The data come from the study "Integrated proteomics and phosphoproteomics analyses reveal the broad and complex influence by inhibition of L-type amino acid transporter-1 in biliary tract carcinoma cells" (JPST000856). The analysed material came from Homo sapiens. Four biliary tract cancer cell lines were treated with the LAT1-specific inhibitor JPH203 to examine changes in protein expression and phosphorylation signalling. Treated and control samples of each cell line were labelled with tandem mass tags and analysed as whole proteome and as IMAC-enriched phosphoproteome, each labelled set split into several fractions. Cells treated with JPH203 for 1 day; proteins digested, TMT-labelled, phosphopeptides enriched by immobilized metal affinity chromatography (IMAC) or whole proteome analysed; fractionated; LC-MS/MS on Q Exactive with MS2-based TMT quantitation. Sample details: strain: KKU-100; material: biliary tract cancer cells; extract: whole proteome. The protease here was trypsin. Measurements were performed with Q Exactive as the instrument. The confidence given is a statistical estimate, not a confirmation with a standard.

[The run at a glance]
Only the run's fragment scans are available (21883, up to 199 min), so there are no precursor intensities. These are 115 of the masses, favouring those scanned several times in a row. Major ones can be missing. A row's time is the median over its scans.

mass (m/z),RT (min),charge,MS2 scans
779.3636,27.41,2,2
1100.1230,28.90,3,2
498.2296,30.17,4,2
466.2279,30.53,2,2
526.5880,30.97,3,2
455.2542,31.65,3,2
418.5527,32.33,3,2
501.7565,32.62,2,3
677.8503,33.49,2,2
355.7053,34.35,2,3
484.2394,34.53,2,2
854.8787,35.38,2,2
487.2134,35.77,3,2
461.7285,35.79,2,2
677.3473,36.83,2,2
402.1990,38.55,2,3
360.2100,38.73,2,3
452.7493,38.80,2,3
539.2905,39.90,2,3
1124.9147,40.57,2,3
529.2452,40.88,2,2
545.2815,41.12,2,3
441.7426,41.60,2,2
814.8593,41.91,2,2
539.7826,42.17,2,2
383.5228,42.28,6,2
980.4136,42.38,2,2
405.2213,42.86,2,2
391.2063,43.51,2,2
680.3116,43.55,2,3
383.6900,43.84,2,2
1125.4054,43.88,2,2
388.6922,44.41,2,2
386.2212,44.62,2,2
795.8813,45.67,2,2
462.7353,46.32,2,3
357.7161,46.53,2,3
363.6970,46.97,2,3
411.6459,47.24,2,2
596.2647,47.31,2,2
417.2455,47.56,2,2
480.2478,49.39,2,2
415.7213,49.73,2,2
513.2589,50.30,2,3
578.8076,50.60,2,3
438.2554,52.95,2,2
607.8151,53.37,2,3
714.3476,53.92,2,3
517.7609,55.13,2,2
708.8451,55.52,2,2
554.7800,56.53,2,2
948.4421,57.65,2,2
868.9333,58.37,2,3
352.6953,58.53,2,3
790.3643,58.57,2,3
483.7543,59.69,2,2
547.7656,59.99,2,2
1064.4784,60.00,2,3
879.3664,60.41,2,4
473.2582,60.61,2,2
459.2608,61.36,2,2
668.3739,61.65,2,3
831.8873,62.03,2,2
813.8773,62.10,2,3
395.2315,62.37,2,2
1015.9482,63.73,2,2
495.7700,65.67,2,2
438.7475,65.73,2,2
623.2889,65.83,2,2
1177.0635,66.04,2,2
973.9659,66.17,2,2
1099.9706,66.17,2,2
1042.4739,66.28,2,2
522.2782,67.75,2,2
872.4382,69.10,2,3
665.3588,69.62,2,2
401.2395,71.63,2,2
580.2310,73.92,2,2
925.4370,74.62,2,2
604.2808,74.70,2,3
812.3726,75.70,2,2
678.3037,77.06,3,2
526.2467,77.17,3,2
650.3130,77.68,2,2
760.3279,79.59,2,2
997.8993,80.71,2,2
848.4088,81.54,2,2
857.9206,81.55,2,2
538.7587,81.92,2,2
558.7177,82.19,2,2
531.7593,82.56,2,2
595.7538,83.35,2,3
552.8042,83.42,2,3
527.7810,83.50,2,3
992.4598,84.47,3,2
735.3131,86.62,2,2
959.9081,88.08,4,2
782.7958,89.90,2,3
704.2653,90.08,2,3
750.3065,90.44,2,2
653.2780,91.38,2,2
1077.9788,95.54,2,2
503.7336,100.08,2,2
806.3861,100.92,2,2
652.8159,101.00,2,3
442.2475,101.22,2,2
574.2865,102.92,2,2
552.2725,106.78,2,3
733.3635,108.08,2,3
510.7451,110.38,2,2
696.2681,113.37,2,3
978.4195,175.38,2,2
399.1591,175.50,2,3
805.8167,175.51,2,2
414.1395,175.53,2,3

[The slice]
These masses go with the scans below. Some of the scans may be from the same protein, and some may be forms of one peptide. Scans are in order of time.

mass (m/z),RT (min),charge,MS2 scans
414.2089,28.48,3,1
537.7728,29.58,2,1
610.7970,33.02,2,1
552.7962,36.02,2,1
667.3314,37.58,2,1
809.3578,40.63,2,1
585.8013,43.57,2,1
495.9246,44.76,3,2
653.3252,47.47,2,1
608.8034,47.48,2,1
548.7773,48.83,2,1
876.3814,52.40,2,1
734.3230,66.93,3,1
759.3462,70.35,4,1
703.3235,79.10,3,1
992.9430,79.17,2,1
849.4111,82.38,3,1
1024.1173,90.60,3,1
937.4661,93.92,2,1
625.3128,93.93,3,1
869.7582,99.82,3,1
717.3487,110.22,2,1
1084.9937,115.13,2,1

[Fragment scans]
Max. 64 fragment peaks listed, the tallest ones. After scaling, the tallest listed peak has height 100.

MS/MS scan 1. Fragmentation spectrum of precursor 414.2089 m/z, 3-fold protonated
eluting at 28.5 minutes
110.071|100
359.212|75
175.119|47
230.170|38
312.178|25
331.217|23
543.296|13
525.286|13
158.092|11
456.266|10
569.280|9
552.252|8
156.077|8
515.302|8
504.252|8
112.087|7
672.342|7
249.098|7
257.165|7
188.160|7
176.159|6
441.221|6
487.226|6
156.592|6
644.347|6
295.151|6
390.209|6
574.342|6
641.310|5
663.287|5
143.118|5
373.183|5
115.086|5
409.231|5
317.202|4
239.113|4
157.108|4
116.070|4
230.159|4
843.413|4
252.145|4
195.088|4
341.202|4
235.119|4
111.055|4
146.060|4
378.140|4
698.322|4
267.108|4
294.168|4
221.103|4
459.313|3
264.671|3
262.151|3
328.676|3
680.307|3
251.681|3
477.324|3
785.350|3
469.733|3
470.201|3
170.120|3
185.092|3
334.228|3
Suggested sequence: [TMT6plex]-EPSEQEHR 0.99
Ion assignments: [(110.071, "immonium H"), (112.087, "immonium R-NH3"), (156.592, "y2(2+)"), (157.108, "y1-H2O"), (158.092, "y1-NH3"), (175.119, "y1"), (185.092, "internal PS"), (230.170, "whole tag"), (239.113, "internal EH-CO"), (249.098, "internal EH-H2O"), (267.108, "internal EH"), (294.168, "y2-H2O"), (295.151, "y2-NH3"), (312.178, "y2"), (331.217, "a1"), (359.212, "b1"), (441.221, "y3"), (456.266, "b2"), (515.302, "a3"), (525.286, "b3-H2O"), (543.296, "b3"), (552.252, "y4-NH3"), (569.280, "y4"), (644.347, "a4"), (672.342, "b4"), (680.307, "y5-H2O"), (698.322, "y5"), (785.350, "y6")]

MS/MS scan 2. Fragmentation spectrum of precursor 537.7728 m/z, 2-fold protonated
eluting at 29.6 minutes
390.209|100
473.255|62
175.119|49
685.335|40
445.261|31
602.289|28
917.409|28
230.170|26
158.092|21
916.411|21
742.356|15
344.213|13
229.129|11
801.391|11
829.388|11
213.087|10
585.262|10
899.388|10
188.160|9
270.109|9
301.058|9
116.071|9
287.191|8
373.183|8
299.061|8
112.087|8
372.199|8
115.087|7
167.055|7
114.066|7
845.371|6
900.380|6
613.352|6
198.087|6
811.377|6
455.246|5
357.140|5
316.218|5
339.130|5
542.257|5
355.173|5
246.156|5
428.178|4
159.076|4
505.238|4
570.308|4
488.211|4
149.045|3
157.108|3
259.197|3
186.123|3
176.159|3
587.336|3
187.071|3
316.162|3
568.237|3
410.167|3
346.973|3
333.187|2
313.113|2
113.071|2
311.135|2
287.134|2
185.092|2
Suggested sequence: [TMT6plex]-GGEPDGSAR 0.99
Ion assignments: [(112.087, "immonium R-NH3"), (157.108, "y1-H2O"), (158.092, "y1-NH3"), (159.076, "internal SA"), (175.119, "y1"), (185.092, "internal PD-CO"), (187.071, "internal GE"), (213.087, "internal PD"), (229.129, "y2-NH3"), (230.170, "whole tag"), (246.156, "y2"), (259.197, "a1"), (270.109, "internal PDG"), (287.191, "b1"), (316.162, "y3-NH3"), (316.218, "a2"), (333.187, "y3"), (344.213, "b2"), (357.140, "internal PDGS"), (372.199, "y4-H2O"), (373.183, "y4-NH3"), (390.209, "y4"), (428.178, "internal PDGSA"), (445.261, "a3"), (455.246, "b3-H2O"), (473.255, "b3"), (488.211, "y5-NH3"), (505.238, "y5"), (570.308, "b4"), (585.262, "y6-NH3"), (602.289, "y6"), (685.335, "b5"), (742.356, "b6"), (801.391, "a7"), (811.377, "b7-H2O"), (829.388, "b7")]

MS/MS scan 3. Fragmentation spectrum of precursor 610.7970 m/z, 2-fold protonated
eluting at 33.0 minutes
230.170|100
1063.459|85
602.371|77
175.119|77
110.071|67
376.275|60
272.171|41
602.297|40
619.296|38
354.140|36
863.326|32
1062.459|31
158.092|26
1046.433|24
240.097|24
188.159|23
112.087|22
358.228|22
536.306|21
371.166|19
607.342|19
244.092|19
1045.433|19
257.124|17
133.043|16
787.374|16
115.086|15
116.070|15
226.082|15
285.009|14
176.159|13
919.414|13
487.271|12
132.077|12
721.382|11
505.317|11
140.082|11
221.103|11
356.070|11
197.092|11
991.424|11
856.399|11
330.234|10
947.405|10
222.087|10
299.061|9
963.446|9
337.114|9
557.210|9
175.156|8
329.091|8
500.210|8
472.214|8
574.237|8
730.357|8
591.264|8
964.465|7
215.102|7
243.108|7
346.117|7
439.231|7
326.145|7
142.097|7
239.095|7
Suggested sequence: [TMT6plex]-QEDQGC[Carbamidomethyl]VR 0.99
Ion assignments: [(112.087, "immonium R-NH3"), (133.043, "immonium C(cam)"), (158.092, "y1-NH3"), (175.119, "y1"), (230.170, "whole tag"), (330.234, "a1"), (358.228, "b1"), (487.271, "b2"), (602.297, "b3"), (619.296, "y5"), (730.357, "b4"), (787.374, "b5"), (919.414, "a6"), (947.405, "b6")]

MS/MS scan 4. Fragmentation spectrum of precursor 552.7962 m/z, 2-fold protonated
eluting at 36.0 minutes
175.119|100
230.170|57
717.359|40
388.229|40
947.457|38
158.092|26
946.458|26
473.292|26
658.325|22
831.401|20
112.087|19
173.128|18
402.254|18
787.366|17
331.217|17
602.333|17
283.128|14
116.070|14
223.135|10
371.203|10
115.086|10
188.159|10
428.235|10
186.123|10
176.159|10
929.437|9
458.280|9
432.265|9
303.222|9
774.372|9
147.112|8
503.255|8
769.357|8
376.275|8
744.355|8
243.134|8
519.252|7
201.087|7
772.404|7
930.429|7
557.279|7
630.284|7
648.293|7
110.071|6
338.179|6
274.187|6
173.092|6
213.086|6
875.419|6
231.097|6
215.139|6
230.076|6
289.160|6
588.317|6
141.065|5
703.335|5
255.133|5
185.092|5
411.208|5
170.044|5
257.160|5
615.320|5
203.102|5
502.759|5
Suggested sequence: [TMT6plex]-TAAEDNVR 0.99
Ion assignments: [(112.087, "immonium R-NH3"), (158.092, "y1-NH3"), (173.092, "internal AE-CO"), (175.119, "y1"), (201.087, "internal AE"), (230.076, "internal DN"), (230.170, "whole tag"), (257.160, "y2-NH3"), (274.187, "y2"), (303.222, "a1"), (331.217, "b1"), (371.203, "y3-NH3"), (388.229, "y3"), (402.254, "b2"), (473.292, "b3"), (503.255, "y4"), (602.333, "b4"), (703.335, "y6"), (717.359, "b5"), (774.372, "y7"), (831.401, "b6")]

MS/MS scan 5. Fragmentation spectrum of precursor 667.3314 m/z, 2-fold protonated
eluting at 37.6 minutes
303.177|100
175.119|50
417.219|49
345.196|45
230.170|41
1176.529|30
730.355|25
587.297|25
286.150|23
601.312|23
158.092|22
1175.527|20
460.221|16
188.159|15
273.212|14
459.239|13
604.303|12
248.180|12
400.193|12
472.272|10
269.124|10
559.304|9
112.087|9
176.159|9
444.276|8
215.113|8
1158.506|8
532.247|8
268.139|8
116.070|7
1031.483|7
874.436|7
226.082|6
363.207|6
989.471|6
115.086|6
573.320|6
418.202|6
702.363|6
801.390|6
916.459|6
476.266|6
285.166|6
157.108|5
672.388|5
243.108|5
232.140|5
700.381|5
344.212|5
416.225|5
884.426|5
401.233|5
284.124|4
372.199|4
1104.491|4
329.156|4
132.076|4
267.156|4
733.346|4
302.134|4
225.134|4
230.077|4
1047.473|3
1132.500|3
Suggested sequence: [TMT6plex]-GGGAEEATEAGR 0.99
Ion assignments: [(112.087, "immonium R-NH3"), (157.108, "y1-H2O"), (158.092, "y1-NH3"), (175.119, "y1"), (215.113, "y2-NH3"), (230.170, "whole tag"), (232.140, "y2"), (284.124, "internal EAT-H2O"), (285.166, "y3-H2O"), (286.150, "y3-NH3"), (302.134, "internal EAT"), (303.177, "y3"), (344.212, "b2"), (401.233, "b3"), (444.276, "a4"), (472.272, "b4"), (573.320, "a5"), (601.312, "b5"), (604.303, "y6"), (702.363, "a6"), (730.355, "b6"), (733.346, "y7"), (801.390, "b7"), (884.426, "b8-H2O"), (1031.483, "b9"), (1047.473, "y11")]

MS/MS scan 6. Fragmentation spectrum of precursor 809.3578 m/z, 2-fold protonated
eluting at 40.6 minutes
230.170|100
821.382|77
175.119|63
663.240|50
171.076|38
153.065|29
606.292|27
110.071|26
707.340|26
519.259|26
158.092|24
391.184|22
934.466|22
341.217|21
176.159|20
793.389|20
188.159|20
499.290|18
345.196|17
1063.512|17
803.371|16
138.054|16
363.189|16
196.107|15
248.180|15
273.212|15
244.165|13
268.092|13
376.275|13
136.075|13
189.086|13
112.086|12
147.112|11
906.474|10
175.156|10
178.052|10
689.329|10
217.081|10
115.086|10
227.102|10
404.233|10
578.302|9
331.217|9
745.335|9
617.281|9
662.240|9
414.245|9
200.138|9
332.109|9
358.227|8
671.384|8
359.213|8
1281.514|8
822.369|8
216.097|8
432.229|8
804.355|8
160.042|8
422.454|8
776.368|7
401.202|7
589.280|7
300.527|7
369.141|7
Suggested sequence: unassigned

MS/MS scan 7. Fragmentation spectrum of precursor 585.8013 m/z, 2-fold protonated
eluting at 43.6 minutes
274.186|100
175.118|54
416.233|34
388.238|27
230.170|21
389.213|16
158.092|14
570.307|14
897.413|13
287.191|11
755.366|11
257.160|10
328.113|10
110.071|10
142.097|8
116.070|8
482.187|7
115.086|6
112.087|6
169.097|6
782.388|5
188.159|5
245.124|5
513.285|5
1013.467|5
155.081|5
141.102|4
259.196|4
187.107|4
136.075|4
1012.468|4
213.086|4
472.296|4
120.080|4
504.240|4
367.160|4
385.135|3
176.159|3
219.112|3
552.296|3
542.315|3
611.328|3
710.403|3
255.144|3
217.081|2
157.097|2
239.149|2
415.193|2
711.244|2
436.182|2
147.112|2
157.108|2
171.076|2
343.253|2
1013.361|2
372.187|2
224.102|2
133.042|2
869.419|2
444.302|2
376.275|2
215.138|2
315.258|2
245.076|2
Suggested sequence: [TMT6plex]-GEPGPN[Deamidated]DVR 0.99
Ion assignments: [(112.087, "immonium R-NH3"), (155.081, "internal PG"), (157.108, "y1-H2O"), (158.092, "y1-NH3"), (175.118, "y1"), (213.086, "internal PN[Deamidated]"), (230.170, "whole tag"), (257.160, "y2-NH3"), (259.196, "a1"), (274.186, "y2"), (287.191, "b1"), (328.113, "internal PN[Deamidated]D"), (367.160, "internal PGPN[Deamidated]"), (372.187, "y3-NH3"), (385.135, "internal GPN[Deamidated]D"), (388.238, "a2"), (389.213, "y3"), (416.233, "b2"), (482.187, "internal PGPN[Deamidated]D"), (504.240, "y4"), (513.285, "b3"), (542.315, "a4"), (552.296, "b4-H2O"), (570.307, "b4"), (755.366, "y7"), (782.388, "b6"), (869.419, "a7"), (897.413, "b7")]

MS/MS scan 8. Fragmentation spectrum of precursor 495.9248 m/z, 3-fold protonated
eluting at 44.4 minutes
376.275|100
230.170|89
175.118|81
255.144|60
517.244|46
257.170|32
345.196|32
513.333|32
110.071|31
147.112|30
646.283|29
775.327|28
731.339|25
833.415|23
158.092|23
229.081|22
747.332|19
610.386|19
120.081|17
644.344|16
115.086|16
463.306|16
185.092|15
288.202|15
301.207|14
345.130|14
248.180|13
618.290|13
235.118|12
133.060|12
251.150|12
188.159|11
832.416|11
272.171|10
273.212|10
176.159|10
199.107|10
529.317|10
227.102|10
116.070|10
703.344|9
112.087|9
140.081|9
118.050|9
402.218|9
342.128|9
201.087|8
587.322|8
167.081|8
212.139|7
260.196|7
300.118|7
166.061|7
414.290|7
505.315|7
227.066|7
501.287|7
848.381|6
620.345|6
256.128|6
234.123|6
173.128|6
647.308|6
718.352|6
Suggested sequence: [TMT6plex]-N[Deamidated]GDEETPHK[TMT6plex] 0.99
Ion assignments: [(110.071, "immonium H"), (230.170, "whole tag"), (257.170, "y2(2+)"), (345.196, "b1"), (376.275, "y1"), (402.218, "b2"), (513.333, "y2"), (517.244, "b3"), (610.386, "y3"), (618.290, "a4"), (646.283, "b4"), (747.332, "a5"), (775.327, "b5")]

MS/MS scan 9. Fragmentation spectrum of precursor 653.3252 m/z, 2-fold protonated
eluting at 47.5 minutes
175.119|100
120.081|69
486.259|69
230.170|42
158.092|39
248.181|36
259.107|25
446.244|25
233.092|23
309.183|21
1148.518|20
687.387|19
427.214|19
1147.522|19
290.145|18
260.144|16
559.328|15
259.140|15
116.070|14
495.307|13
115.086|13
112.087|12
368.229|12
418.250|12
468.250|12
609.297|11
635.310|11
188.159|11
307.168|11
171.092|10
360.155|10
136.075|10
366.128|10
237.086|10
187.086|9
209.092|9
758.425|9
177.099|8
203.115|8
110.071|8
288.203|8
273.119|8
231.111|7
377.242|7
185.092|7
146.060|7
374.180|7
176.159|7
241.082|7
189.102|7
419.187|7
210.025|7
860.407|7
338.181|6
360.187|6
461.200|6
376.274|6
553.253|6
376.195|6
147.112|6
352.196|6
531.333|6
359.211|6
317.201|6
Suggested sequence: [TMT6plex]-SEIQAEQ[Deamidated]DR 0.99
Ion assignments: [(112.087, "immonium R-NH3"), (158.092, "y1-NH3"), (175.119, "y1"), (230.170, "whole tag"), (273.119, "y2-NH3"), (290.145, "y2"), (317.201, "b1"), (418.250, "a2"), (419.187, "y3"), (446.244, "b2"), (531.333, "a3"), (559.328, "b3"), (687.387, "b4"), (758.425, "b5"), (860.407, "y7")]

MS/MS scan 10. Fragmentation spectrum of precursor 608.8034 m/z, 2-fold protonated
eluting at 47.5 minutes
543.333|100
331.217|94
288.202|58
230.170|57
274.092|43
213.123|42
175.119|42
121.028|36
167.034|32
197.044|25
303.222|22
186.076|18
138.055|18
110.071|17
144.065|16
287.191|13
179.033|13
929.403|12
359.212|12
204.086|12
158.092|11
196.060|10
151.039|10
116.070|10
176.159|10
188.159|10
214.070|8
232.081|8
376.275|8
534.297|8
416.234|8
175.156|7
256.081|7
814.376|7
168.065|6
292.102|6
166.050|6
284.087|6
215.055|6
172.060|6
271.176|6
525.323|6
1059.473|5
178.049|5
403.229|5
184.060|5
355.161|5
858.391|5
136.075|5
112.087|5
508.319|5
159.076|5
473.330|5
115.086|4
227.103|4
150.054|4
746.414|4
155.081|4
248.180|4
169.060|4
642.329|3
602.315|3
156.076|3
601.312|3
Suggested sequence: [TMT6plex]-EGPEGN[Deamidated]DIR 0.98
Ion assignments: [(112.087, "immonium R-NH3"), (158.092, "y1-NH3"), (175.119, "y1"), (230.170, "whole tag"), (271.176, "y2-NH3"), (288.202, "y2"), (331.217, "a1"), (359.212, "b1"), (403.229, "y3"), (416.234, "b2"), (642.329, "b4"), (814.376, "b6"), (858.391, "y8"), (929.403, "b7")]

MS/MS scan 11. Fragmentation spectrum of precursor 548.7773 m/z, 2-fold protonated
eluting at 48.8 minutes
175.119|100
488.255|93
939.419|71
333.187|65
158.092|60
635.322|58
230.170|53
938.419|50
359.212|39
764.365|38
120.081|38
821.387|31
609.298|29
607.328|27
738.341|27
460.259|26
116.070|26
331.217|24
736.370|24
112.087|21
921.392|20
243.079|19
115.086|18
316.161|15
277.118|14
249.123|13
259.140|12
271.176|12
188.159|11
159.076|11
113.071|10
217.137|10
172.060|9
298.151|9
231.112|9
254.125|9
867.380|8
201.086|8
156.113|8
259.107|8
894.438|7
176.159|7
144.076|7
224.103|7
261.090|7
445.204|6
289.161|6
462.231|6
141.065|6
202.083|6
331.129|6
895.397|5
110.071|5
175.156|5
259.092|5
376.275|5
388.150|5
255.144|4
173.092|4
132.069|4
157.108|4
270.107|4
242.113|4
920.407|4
Suggested sequence: [TMT6plex]-EEFEGTR 0.99
Ion assignments: [(112.087, "immonium R-NH3"), (120.081, "immonium F"), (141.065, "internal GT-H2O"), (157.108, "y1-H2O"), (158.092, "y1-NH3"), (159.076, "internal GT"), (175.119, "y1"), (230.170, "whole tag"), (249.123, "internal EF-CO"), (259.107, "internal EF-H2O"), (259.140, "y2-NH3"), (277.118, "internal EF"), (316.161, "y3-NH3"), (331.217, "a1"), (333.187, "y3"), (359.212, "b1"), (445.204, "y4-NH3"), (460.259, "a2"), (462.231, "y4"), (488.255, "b2"), (607.328, "a3"), (609.298, "y5"), (635.322, "b3"), (736.370, "a4"), (738.341, "y6"), (764.365, "b4"), (821.387, "b5")]

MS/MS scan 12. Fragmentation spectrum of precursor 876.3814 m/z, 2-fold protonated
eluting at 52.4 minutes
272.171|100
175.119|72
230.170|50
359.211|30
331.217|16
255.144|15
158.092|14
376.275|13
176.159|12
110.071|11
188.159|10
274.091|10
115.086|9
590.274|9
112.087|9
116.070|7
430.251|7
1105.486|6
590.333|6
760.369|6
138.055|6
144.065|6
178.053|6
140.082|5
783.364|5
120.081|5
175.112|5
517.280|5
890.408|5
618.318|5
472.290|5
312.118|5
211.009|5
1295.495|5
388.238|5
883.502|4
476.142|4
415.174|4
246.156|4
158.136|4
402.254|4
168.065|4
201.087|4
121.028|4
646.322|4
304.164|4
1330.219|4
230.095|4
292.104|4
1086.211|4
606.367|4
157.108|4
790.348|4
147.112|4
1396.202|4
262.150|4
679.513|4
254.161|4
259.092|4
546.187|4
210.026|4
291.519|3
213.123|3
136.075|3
Suggested sequence: [TMT6plex]-EASENETDMEDPR 0.80
Ion assignments: [(112.087, "immonium R-NH3"), (157.108, "y1-H2O"), (158.092, "y1-NH3"), (175.119, "y1"), (230.170, "whole tag"), (254.161, "y2-H2O"), (255.144, "y2-NH3"), (272.171, "y2"), (331.217, "a1"), (359.211, "b1"), (402.254, "a2"), (430.251, "b2"), (517.280, "b3"), (646.322, "b4"), (760.369, "b5"), (1105.486, "b8")]

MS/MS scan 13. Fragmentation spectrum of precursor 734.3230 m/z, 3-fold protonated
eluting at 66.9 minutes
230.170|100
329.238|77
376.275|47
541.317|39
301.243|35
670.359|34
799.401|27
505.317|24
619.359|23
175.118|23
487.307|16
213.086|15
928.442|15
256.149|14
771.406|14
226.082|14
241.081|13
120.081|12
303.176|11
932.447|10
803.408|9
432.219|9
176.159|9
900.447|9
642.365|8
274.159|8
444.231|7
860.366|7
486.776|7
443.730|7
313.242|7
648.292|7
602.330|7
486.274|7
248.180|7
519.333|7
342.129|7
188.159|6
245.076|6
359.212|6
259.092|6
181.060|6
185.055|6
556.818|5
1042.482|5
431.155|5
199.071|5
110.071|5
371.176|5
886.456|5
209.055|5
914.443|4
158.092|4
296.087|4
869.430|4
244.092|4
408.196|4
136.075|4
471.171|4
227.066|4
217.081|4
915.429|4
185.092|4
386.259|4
Suggested sequence: [TMT6plex]-VPDEEENEES[Phospho]DNEK[TMT6plex] 0.99
Ion assignments: [(185.092, "internal PD-CO"), (213.086, "internal PD"), (217.081, "internal DE-CO"), (226.082, "internal EN-H2O"), (227.066, "internal DE-H2O"), (230.170, "whole tag"), (241.081, "internal EE-H2O"), (244.092, "internal EN"), (245.076, "internal DE"), (259.092, "internal EE"), (301.243, "a1"), (329.238, "b1"), (342.129, "internal PDE"), (376.275, "y1"), (471.171, "internal PDEE"), (487.307, "y2-H2O"), (505.317, "y2"), (541.317, "b3"), (602.330, "y3-NH3"), (619.359, "y3"), (642.365, "a4"), (670.359, "b4"), (771.406, "a5"), (799.401, "b5"), (803.408, "y5-H3PO4"), (900.447, "a6"), (928.442, "b6"), (932.447, "y6-H3PO4"), (1042.482, "b7")]
Further peaks fit a co-eluting peptide: [TMT6plex]-ERQENILVEPDTDEQR (3+, m/z 734.04): y1 175.118, y2 303.176, y3 432.219, y5 648.292, y7 860.366, b5 886.456

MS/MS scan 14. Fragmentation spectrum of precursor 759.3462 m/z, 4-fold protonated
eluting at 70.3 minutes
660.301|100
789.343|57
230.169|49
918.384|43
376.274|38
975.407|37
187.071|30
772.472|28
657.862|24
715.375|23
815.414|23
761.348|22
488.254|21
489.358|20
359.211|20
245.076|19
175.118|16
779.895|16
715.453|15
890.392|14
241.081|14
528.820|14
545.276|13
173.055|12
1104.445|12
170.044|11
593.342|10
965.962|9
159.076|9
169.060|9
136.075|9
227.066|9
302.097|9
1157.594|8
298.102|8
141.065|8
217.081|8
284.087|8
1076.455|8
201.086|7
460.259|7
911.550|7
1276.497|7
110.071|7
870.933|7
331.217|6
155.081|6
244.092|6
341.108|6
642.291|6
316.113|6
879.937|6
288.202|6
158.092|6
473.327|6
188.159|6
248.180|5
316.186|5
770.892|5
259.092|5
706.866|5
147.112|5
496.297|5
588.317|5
Suggested sequence: [TMT6plex]-EEGDEEGEGDEAEDEEQRGPELK[TMT6plex] 0.99
Ion assignments: [(155.081, "internal GP"), (159.076, "internal EG-CO"), (169.060, "internal EG-H2O"), (173.055, "internal GD"), (187.071, "internal EG"), (201.086, "internal EA"), (217.081, "internal DE-CO"), (227.066, "internal DE-H2O"), (230.169, "whole tag"), (241.081, "internal EE-H2O"), (244.092, "internal GEG"), (245.076, "internal DE"), (259.092, "internal EE"), (284.087, "internal EGD-H2O"), (298.102, "internal EEG-H2O"), (302.097, "internal EGD"), (316.113, "internal EEG"), (331.217, "a1"), (359.211, "b1"), (376.274, "y1"), (460.259, "a2"), (488.254, "b2"), (489.358, "y2"), (528.820, "y7(2+)"), (545.276, "b3"), (593.342, "y8(2+)"), (642.291, "b4-H2O"), (657.862, "y9(2+)"), (660.301, "b4"), (706.866, "y10-NH3(2+)"), (715.375, "y10(2+)"), (715.453, "y4"), (761.348, "a5"), (770.892, "y11-H2O(2+)"), (772.472, "y5"), (779.895, "y11(2+)"), (789.343, "b5"), (815.414, "y12(2+)"), (870.933, "y13-H2O(2+)"), (879.937, "y13(2+)"), (890.392, "a6"), (911.550, "y6-NH3"), (918.384, "b6"), (965.962, "y15(2+)"), (975.407, "b7"), (1076.455, "a8"), (1104.445, "b8"), (1276.497, "b10")]

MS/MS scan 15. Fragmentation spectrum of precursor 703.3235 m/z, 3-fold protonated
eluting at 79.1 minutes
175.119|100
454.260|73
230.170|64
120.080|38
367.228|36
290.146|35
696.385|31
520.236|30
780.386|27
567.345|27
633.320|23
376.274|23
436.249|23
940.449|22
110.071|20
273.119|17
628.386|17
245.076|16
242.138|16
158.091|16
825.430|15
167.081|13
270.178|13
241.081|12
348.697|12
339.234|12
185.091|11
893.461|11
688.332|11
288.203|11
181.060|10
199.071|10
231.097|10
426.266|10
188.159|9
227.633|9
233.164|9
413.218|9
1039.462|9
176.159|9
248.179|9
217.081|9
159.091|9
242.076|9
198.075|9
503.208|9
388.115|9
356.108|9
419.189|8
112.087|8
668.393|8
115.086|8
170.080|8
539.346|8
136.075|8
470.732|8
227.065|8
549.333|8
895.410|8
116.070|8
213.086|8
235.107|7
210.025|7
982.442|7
Suggested sequence: [TMT6plex]-HSLEEDEGSDFITEN[Deamidated]R 0.99
Ion assignments: [(110.071, "immonium H"), (112.087, "immonium R-NH3"), (120.080, "immonium F"), (158.091, "y1-NH3"), (175.119, "y1"), (213.086, "internal TE-H2O"), (217.081, "internal ED-CO"), (227.065, "internal ED-H2O"), (227.633, "b2(2+)"), (230.170, "whole tag"), (231.097, "internal TE"), (245.076, "internal ED"), (273.119, "y2-NH3"), (290.146, "y2"), (339.234, "a1"), (348.697, "b4(2+)"), (367.228, "b1"), (413.218, "b5(2+)"), (419.189, "y3"), (426.266, "a2"), (436.249, "b2-H2O"), (454.260, "b2"), (470.732, "b6(2+)"), (503.208, "y4-NH3"), (520.236, "y4"), (539.346, "a3"), (549.333, "b3-H2O"), (567.345, "b3"), (633.320, "y5"), (668.393, "a4"), (696.385, "b4"), (780.386, "y6"), (825.430, "b5"), (895.410, "y7"), (940.449, "b6"), (982.442, "y8"), (1039.462, "y9")]

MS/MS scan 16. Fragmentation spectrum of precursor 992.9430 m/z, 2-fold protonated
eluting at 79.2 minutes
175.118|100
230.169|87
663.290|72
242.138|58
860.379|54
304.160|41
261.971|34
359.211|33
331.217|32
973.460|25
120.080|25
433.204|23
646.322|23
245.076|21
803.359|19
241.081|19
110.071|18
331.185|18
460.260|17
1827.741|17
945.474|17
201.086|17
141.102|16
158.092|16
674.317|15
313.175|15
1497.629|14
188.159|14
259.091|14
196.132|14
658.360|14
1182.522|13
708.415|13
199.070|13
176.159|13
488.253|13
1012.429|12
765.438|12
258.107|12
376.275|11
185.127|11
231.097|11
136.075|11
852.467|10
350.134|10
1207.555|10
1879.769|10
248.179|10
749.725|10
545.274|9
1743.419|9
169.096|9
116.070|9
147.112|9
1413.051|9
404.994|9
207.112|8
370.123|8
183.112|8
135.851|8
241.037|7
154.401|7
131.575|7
Suggested sequence: [TMT6plex]-EEGEEGISFDTEEER 0.99
Ion assignments: [(120.080, "immonium F"), (158.092, "y1-NH3"), (175.118, "y1"), (230.169, "whole tag"), (231.097, "internal TE"), (241.081, "internal EE-H2O"), (259.091, "internal EE"), (304.160, "y2"), (331.217, "a1"), (350.134, "internal SFD"), (359.211, "b1"), (433.204, "y3"), (460.260, "a2"), (488.253, "b2"), (545.274, "b3"), (646.322, "a4"), (663.290, "y5"), (674.317, "b4"), (803.359, "b5"), (860.379, "b6"), (945.474, "a7"), (973.460, "b7"), (1182.522, "y10"), (1207.555, "b9"), (1497.629, "y13")]

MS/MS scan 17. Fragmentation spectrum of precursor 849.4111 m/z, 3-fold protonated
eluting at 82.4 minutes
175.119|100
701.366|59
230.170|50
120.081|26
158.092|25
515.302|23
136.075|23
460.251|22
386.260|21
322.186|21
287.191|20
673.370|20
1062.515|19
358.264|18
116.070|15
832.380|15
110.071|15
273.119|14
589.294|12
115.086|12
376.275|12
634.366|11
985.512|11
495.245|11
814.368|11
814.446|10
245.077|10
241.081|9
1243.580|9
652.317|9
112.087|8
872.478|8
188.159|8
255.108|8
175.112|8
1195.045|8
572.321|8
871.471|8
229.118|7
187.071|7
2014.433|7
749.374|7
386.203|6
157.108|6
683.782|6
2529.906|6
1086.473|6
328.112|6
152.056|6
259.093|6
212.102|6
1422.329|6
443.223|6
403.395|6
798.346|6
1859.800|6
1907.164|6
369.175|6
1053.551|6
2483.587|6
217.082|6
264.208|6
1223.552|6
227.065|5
Suggested sequence: [TMT6plex]-GVEGELGNEESLDRNEEGLDR 0.99
Ion assignments: [(112.087, "immonium R-NH3"), (157.108, "y1-H2O"), (158.092, "y1-NH3"), (175.119, "y1"), (187.071, "internal EG"), (217.082, "internal ES"), (229.118, "internal VE"), (230.170, "whole tag"), (241.081, "internal EE-H2O"), (259.093, "internal EE"), (273.119, "y2-NH3"), (287.191, "b1"), (358.264, "a2"), (386.203, "y3-NH3"), (386.260, "b2"), (443.223, "y4-NH3"), (460.251, "y4"), (515.302, "b3"), (572.321, "b4"), (589.294, "y5"), (652.317, "y11(2+)"), (673.370, "a5"), (701.366, "b5"), (814.368, "y7-H2O"), (814.446, "b6"), (832.380, "y7"), (871.471, "b7"), (985.512, "b8"), (1086.473, "y9-NH3")]

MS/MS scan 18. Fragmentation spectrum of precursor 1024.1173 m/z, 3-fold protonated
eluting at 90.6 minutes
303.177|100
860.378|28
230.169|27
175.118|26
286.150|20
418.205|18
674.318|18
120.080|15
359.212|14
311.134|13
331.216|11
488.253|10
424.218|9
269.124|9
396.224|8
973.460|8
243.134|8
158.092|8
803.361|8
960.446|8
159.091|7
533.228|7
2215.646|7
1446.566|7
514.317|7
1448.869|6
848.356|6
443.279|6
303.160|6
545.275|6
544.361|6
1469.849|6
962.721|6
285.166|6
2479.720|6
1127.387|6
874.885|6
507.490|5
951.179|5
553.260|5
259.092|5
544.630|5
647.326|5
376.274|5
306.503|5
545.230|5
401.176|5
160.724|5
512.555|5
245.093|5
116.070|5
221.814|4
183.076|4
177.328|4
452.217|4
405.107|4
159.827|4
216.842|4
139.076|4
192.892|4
Compared with scan 16, this peptide measures about 1085.46 Da heavier. Shared peaks include that scan's b1, b2, b3, b4, b5, b6, b7 and y1.
Suggested sequence: [TMT6plex]-EEGEEGISFDTEEERQQWEDDQR 0.99
Ion assignments: [(120.080, "immonium F"), (158.092, "y1-NH3"), (159.091, "immonium W"), (175.118, "y1"), (230.169, "whole tag"), (259.092, "internal EE"), (285.166, "y2-H2O"), (286.150, "y2-NH3"), (303.177, "y2"), (331.216, "a1"), (359.212, "b1"), (401.176, "y3-NH3"), (418.205, "y3"), (488.253, "b2"), (533.228, "y4"), (545.275, "b3"), (674.318, "b4"), (803.361, "b5"), (848.356, "y6"), (860.378, "b6"), (874.885, "y13(2+)"), (973.460, "b7")]

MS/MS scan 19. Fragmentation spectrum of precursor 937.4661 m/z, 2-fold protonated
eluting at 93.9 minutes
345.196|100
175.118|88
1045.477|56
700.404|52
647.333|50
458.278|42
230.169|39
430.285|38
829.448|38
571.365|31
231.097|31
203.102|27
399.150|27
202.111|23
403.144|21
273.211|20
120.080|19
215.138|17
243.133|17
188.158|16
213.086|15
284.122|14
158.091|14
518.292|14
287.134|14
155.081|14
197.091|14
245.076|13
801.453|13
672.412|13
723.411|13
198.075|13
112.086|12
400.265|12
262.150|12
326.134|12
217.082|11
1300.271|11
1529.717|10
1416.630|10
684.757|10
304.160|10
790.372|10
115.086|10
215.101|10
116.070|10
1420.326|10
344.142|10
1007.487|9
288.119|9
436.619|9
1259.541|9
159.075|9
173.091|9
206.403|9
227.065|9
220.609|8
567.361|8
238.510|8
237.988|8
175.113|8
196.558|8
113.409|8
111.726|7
Suggested sequence: [TMT6plex]-DILEEPGEDELTER 0.99
Ion assignments: [(112.086, "immonium R-NH3"), (155.081, "internal PG"), (158.091, "y1-NH3"), (175.118, "y1"), (203.102, "internal TE-CO"), (213.086, "internal TE-H2O"), (215.138, "internal LT"), (217.082, "internal ED-CO"), (227.065, "internal ED-H2O"), (230.169, "whole tag"), (231.097, "internal TE"), (243.133, "internal LE"), (245.076, "internal ED"), (284.122, "internal EPG"), (287.134, "y2-NH3"), (304.160, "y2"), (345.196, "b1"), (399.150, "internal PGED"), (430.285, "a2"), (458.278, "b2"), (518.292, "y4"), (571.365, "b3"), (647.333, "y5"), (672.412, "a4"), (700.404, "b4"), (801.453, "a5"), (829.448, "b5"), (1045.477, "y9"), (1416.630, "y12"), (1529.717, "y13")]

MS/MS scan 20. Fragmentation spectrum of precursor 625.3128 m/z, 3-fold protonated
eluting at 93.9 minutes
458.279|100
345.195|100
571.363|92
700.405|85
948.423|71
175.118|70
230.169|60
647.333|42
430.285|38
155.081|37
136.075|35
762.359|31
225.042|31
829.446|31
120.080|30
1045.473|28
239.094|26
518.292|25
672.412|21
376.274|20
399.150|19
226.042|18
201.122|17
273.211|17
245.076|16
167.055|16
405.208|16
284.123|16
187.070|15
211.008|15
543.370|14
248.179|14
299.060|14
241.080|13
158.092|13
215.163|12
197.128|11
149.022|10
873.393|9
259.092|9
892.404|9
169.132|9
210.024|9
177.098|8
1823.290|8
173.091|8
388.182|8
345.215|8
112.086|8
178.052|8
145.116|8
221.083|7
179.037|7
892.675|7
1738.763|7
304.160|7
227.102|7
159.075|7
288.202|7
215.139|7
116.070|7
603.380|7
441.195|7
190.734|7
Same neutral mass as scan 19, in a different charge state and at about the same time. The peaks in common include scan 19's b3, b4, b5, y1, y2, y4, y5 and y9.
Suggested sequence: [TMT6plex]-DILEEPGEDELTER 0.99
Ion assignments: [(112.086, "immonium R-NH3"), (155.081, "internal PG"), (158.092, "y1-NH3"), (159.075, "internal GE-CO"), (175.118, "y1"), (187.070, "internal GE"), (197.128, "internal LT-H2O"), (215.139, "internal LT"), (227.102, "internal EP"), (230.169, "whole tag"), (241.080, "internal EE-H2O"), (245.076, "internal ED"), (259.092, "internal EE"), (284.123, "internal EPG"), (304.160, "y2"), (345.195, "b1"), (388.182, "y3-NH3"), (399.150, "internal PGED"), (405.208, "y3"), (430.285, "a2"), (458.279, "b2"), (518.292, "y4"), (543.370, "a3"), (571.363, "b3"), (647.333, "y5"), (672.412, "a4"), (700.405, "b4"), (762.359, "y6"), (829.446, "b5"), (873.393, "y7-H2O"), (948.423, "y8"), (1045.473, "y9")]

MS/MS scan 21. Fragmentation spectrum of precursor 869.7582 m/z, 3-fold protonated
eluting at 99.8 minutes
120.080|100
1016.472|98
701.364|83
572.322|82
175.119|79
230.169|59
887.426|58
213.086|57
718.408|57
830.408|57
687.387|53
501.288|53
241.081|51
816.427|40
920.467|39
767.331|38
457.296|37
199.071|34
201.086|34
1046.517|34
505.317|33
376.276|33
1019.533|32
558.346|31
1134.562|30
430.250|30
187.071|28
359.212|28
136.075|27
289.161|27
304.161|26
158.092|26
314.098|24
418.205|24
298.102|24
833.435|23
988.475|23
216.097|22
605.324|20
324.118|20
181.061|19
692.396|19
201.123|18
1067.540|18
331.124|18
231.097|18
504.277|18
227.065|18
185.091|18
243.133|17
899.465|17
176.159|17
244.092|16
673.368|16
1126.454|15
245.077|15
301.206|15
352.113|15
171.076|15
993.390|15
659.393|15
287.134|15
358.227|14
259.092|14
Suggested sequence: [TMT6plex]-EAAAEEGELESQDVSDLTTVER 0.99
Ion assignments: [(158.092, "y1-NH3"), (175.119, "y1"), (187.071, "internal EG"), (201.086, "internal AE"), (201.123, "internal TV"), (216.097, "internal SQ"), (230.169, "whole tag"), (231.097, "internal EE-CO"), (241.081, "internal EE-H2O"), (243.133, "internal EL"), (244.092, "internal QD"), (259.092, "internal EE"), (287.134, "y2-NH3"), (304.161, "y2"), (331.124, "internal SQD"), (359.212, "b1"), (430.250, "b2"), (501.288, "b3"), (504.277, "y4"), (572.322, "b4"), (605.324, "y5"), (673.368, "a5"), (701.364, "b5"), (718.408, "y6"), (830.408, "b6"), (833.435, "y7"), (887.426, "b7"), (920.467, "y8"), (988.475, "a8"), (1016.472, "b8"), (1019.533, "y9"), (1134.562, "y10")]

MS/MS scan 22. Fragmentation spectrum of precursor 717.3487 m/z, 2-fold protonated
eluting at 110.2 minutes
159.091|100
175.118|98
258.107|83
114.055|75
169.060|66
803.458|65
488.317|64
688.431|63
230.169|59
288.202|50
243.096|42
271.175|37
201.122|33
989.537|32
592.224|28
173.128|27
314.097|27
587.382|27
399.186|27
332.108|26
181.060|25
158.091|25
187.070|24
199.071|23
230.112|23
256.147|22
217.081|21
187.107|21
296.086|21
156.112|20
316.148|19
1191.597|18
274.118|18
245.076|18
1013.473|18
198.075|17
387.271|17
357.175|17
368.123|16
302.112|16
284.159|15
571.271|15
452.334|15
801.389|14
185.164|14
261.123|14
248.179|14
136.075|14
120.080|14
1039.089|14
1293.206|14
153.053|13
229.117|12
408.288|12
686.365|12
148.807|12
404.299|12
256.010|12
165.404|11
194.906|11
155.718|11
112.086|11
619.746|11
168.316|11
Suggested sequence: [Acetyl]-AESDWDTVTVLR 0.99
Ion assignments: [(112.086, "immonium R-NH3"), (114.055, "b1"), (158.091, "y1-NH3"), (159.091, "immonium W"), (173.128, "internal TV-CO"), (175.118, "y1"), (199.071, "internal ES-H2O"), (201.122, "internal TV"), (217.081, "internal ES"), (243.096, "b2"), (271.175, "y2-NH3"), (274.118, "internal DW-CO"), (288.202, "y2"), (302.112, "internal DW"), (314.097, "internal ESD-H2O"), (316.148, "internal DTV"), (332.108, "internal ESD"), (387.271, "y3"), (488.317, "y4"), (587.382, "y5"), (688.431, "y6"), (803.458, "y7"), (989.537, "y8"), (1191.597, "y10")]

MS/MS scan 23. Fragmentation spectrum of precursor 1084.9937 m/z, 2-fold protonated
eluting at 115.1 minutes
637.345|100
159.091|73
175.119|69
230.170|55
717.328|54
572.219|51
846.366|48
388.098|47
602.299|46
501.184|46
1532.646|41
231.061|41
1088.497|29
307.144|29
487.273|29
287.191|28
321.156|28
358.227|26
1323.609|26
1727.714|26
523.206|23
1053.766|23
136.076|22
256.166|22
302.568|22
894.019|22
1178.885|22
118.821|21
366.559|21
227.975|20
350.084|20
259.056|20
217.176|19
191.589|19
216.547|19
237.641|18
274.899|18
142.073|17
Suggested sequence: [TMT6plex]-GAEDDELEEEADWIYR 0.99
Ion assignments: [(136.076, "immonium Y"), (159.091, "immonium W"), (175.119, "y1"), (230.170, "whole tag"), (231.061, "internal DD"), (287.191, "b1"), (321.156, "y2-NH3"), (358.227, "b2"), (487.273, "b3"), (602.299, "b4"), (637.345, "y4"), (717.328, "b5"), (846.366, "b6"), (1088.497, "b8"), (1323.609, "y10"), (1532.646, "b12")]

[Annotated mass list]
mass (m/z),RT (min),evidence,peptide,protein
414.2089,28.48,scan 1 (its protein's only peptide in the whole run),[TMT6plex]-EPSEQEHR,SNIP1 (rests on one peptide)
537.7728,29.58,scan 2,[TMT6plex]-GGEPDGSAR,LARP1
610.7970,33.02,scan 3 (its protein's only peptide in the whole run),[TMT6plex]-QEDQGC[Carbamidomethyl]VR,KIF20A (rests on one peptide)
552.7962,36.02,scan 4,[TMT6plex]-TAAEDNVR,FYCO1
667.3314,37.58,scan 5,[TMT6plex]-GGGAEEATEAGR,TXLNG
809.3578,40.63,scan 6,no label,-
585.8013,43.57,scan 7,[TMT6plex]-GEPGPN[Deamidated]DVR,LARP1
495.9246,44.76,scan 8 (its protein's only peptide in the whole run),[TMT6plex]-N[Deamidated]GDEETPHK[TMT6plex],TMTC3 (rests on one peptide)
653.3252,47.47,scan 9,[TMT6plex]-SEIQAEQ[Deamidated]DR,IMMT
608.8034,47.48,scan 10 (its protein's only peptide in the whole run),[TMT6plex]-EGPEGN[Deamidated]DIR,AMPD2 (or a close relative) (rests on one peptide)
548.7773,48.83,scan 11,[TMT6plex]-EEFEGTR,SYNE2
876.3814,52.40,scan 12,[TMT6plex]-EASENETDMEDPR (uncertain),"SYNE2, if the peptide is right"
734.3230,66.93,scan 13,[TMT6plex]-VPDEEENEES[Phospho]DNEK[TMT6plex],TOP2A
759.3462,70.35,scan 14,[TMT6plex]-EEGDEEGEGDEAEDEEQRGPELK[TMT6plex],SUPT6H
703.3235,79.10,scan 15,[TMT6plex]-HSLEEDEGSDFITEN[Deamidated]R,TXLNG
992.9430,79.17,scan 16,[TMT6plex]-EEGEEGISFDTEEER,DHX38
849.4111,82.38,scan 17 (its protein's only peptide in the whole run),[TMT6plex]-GVEGELGNEESLDRNEEGLDR,AKAP1 (rests on one peptide)
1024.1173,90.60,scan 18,[TMT6plex]-EEGEEGISFDTEEERQQWEDDQR,DHX38
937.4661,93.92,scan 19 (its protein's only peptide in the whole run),[TMT6plex]-DILEEPGEDELTER,TPCN2 (rests on one peptide)
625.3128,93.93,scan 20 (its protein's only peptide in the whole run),[TMT6plex]-DILEEPGEDELTER,TPCN2 (rests on one peptide)
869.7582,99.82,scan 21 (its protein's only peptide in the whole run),[TMT6plex]-EAAAEEGELESQDVSDLTTVER,TAF11 (rests on one peptide)
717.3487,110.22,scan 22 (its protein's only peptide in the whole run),[Acetyl]-AESDWDTVTVLR,EDF1 (rests on one peptide)
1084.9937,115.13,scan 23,[TMT6plex]-GAEDDELEEEADWIYR,SUPT6H

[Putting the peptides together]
- Scans 2 and 7: 2 peptides of La-related protein 1 (LARP1, Q6PKG0). These scans cover residues 37-54 of its 1096 residues.
- Scans 5 and 15: 2 peptides of Gamma-taxilin (TXLNG, Q9NUQ3). These scans cover residues 13-24 and 78-93 of its 528 residues.
- Scans 14 and 23: 2 peptides of Transcription elongation factor SPT6 (SUPT6H, Q7KZ85). These scans cover residues 307-322 and 494-516 of its 1726 residues.
- Scans 16 and 18: 2 peptides of Pre-mRNA-splicing factor ATP-dependent RNA helicase PRP16 (DHX38, Q92620). These scans cover residues 298-320 of its 1227 residues.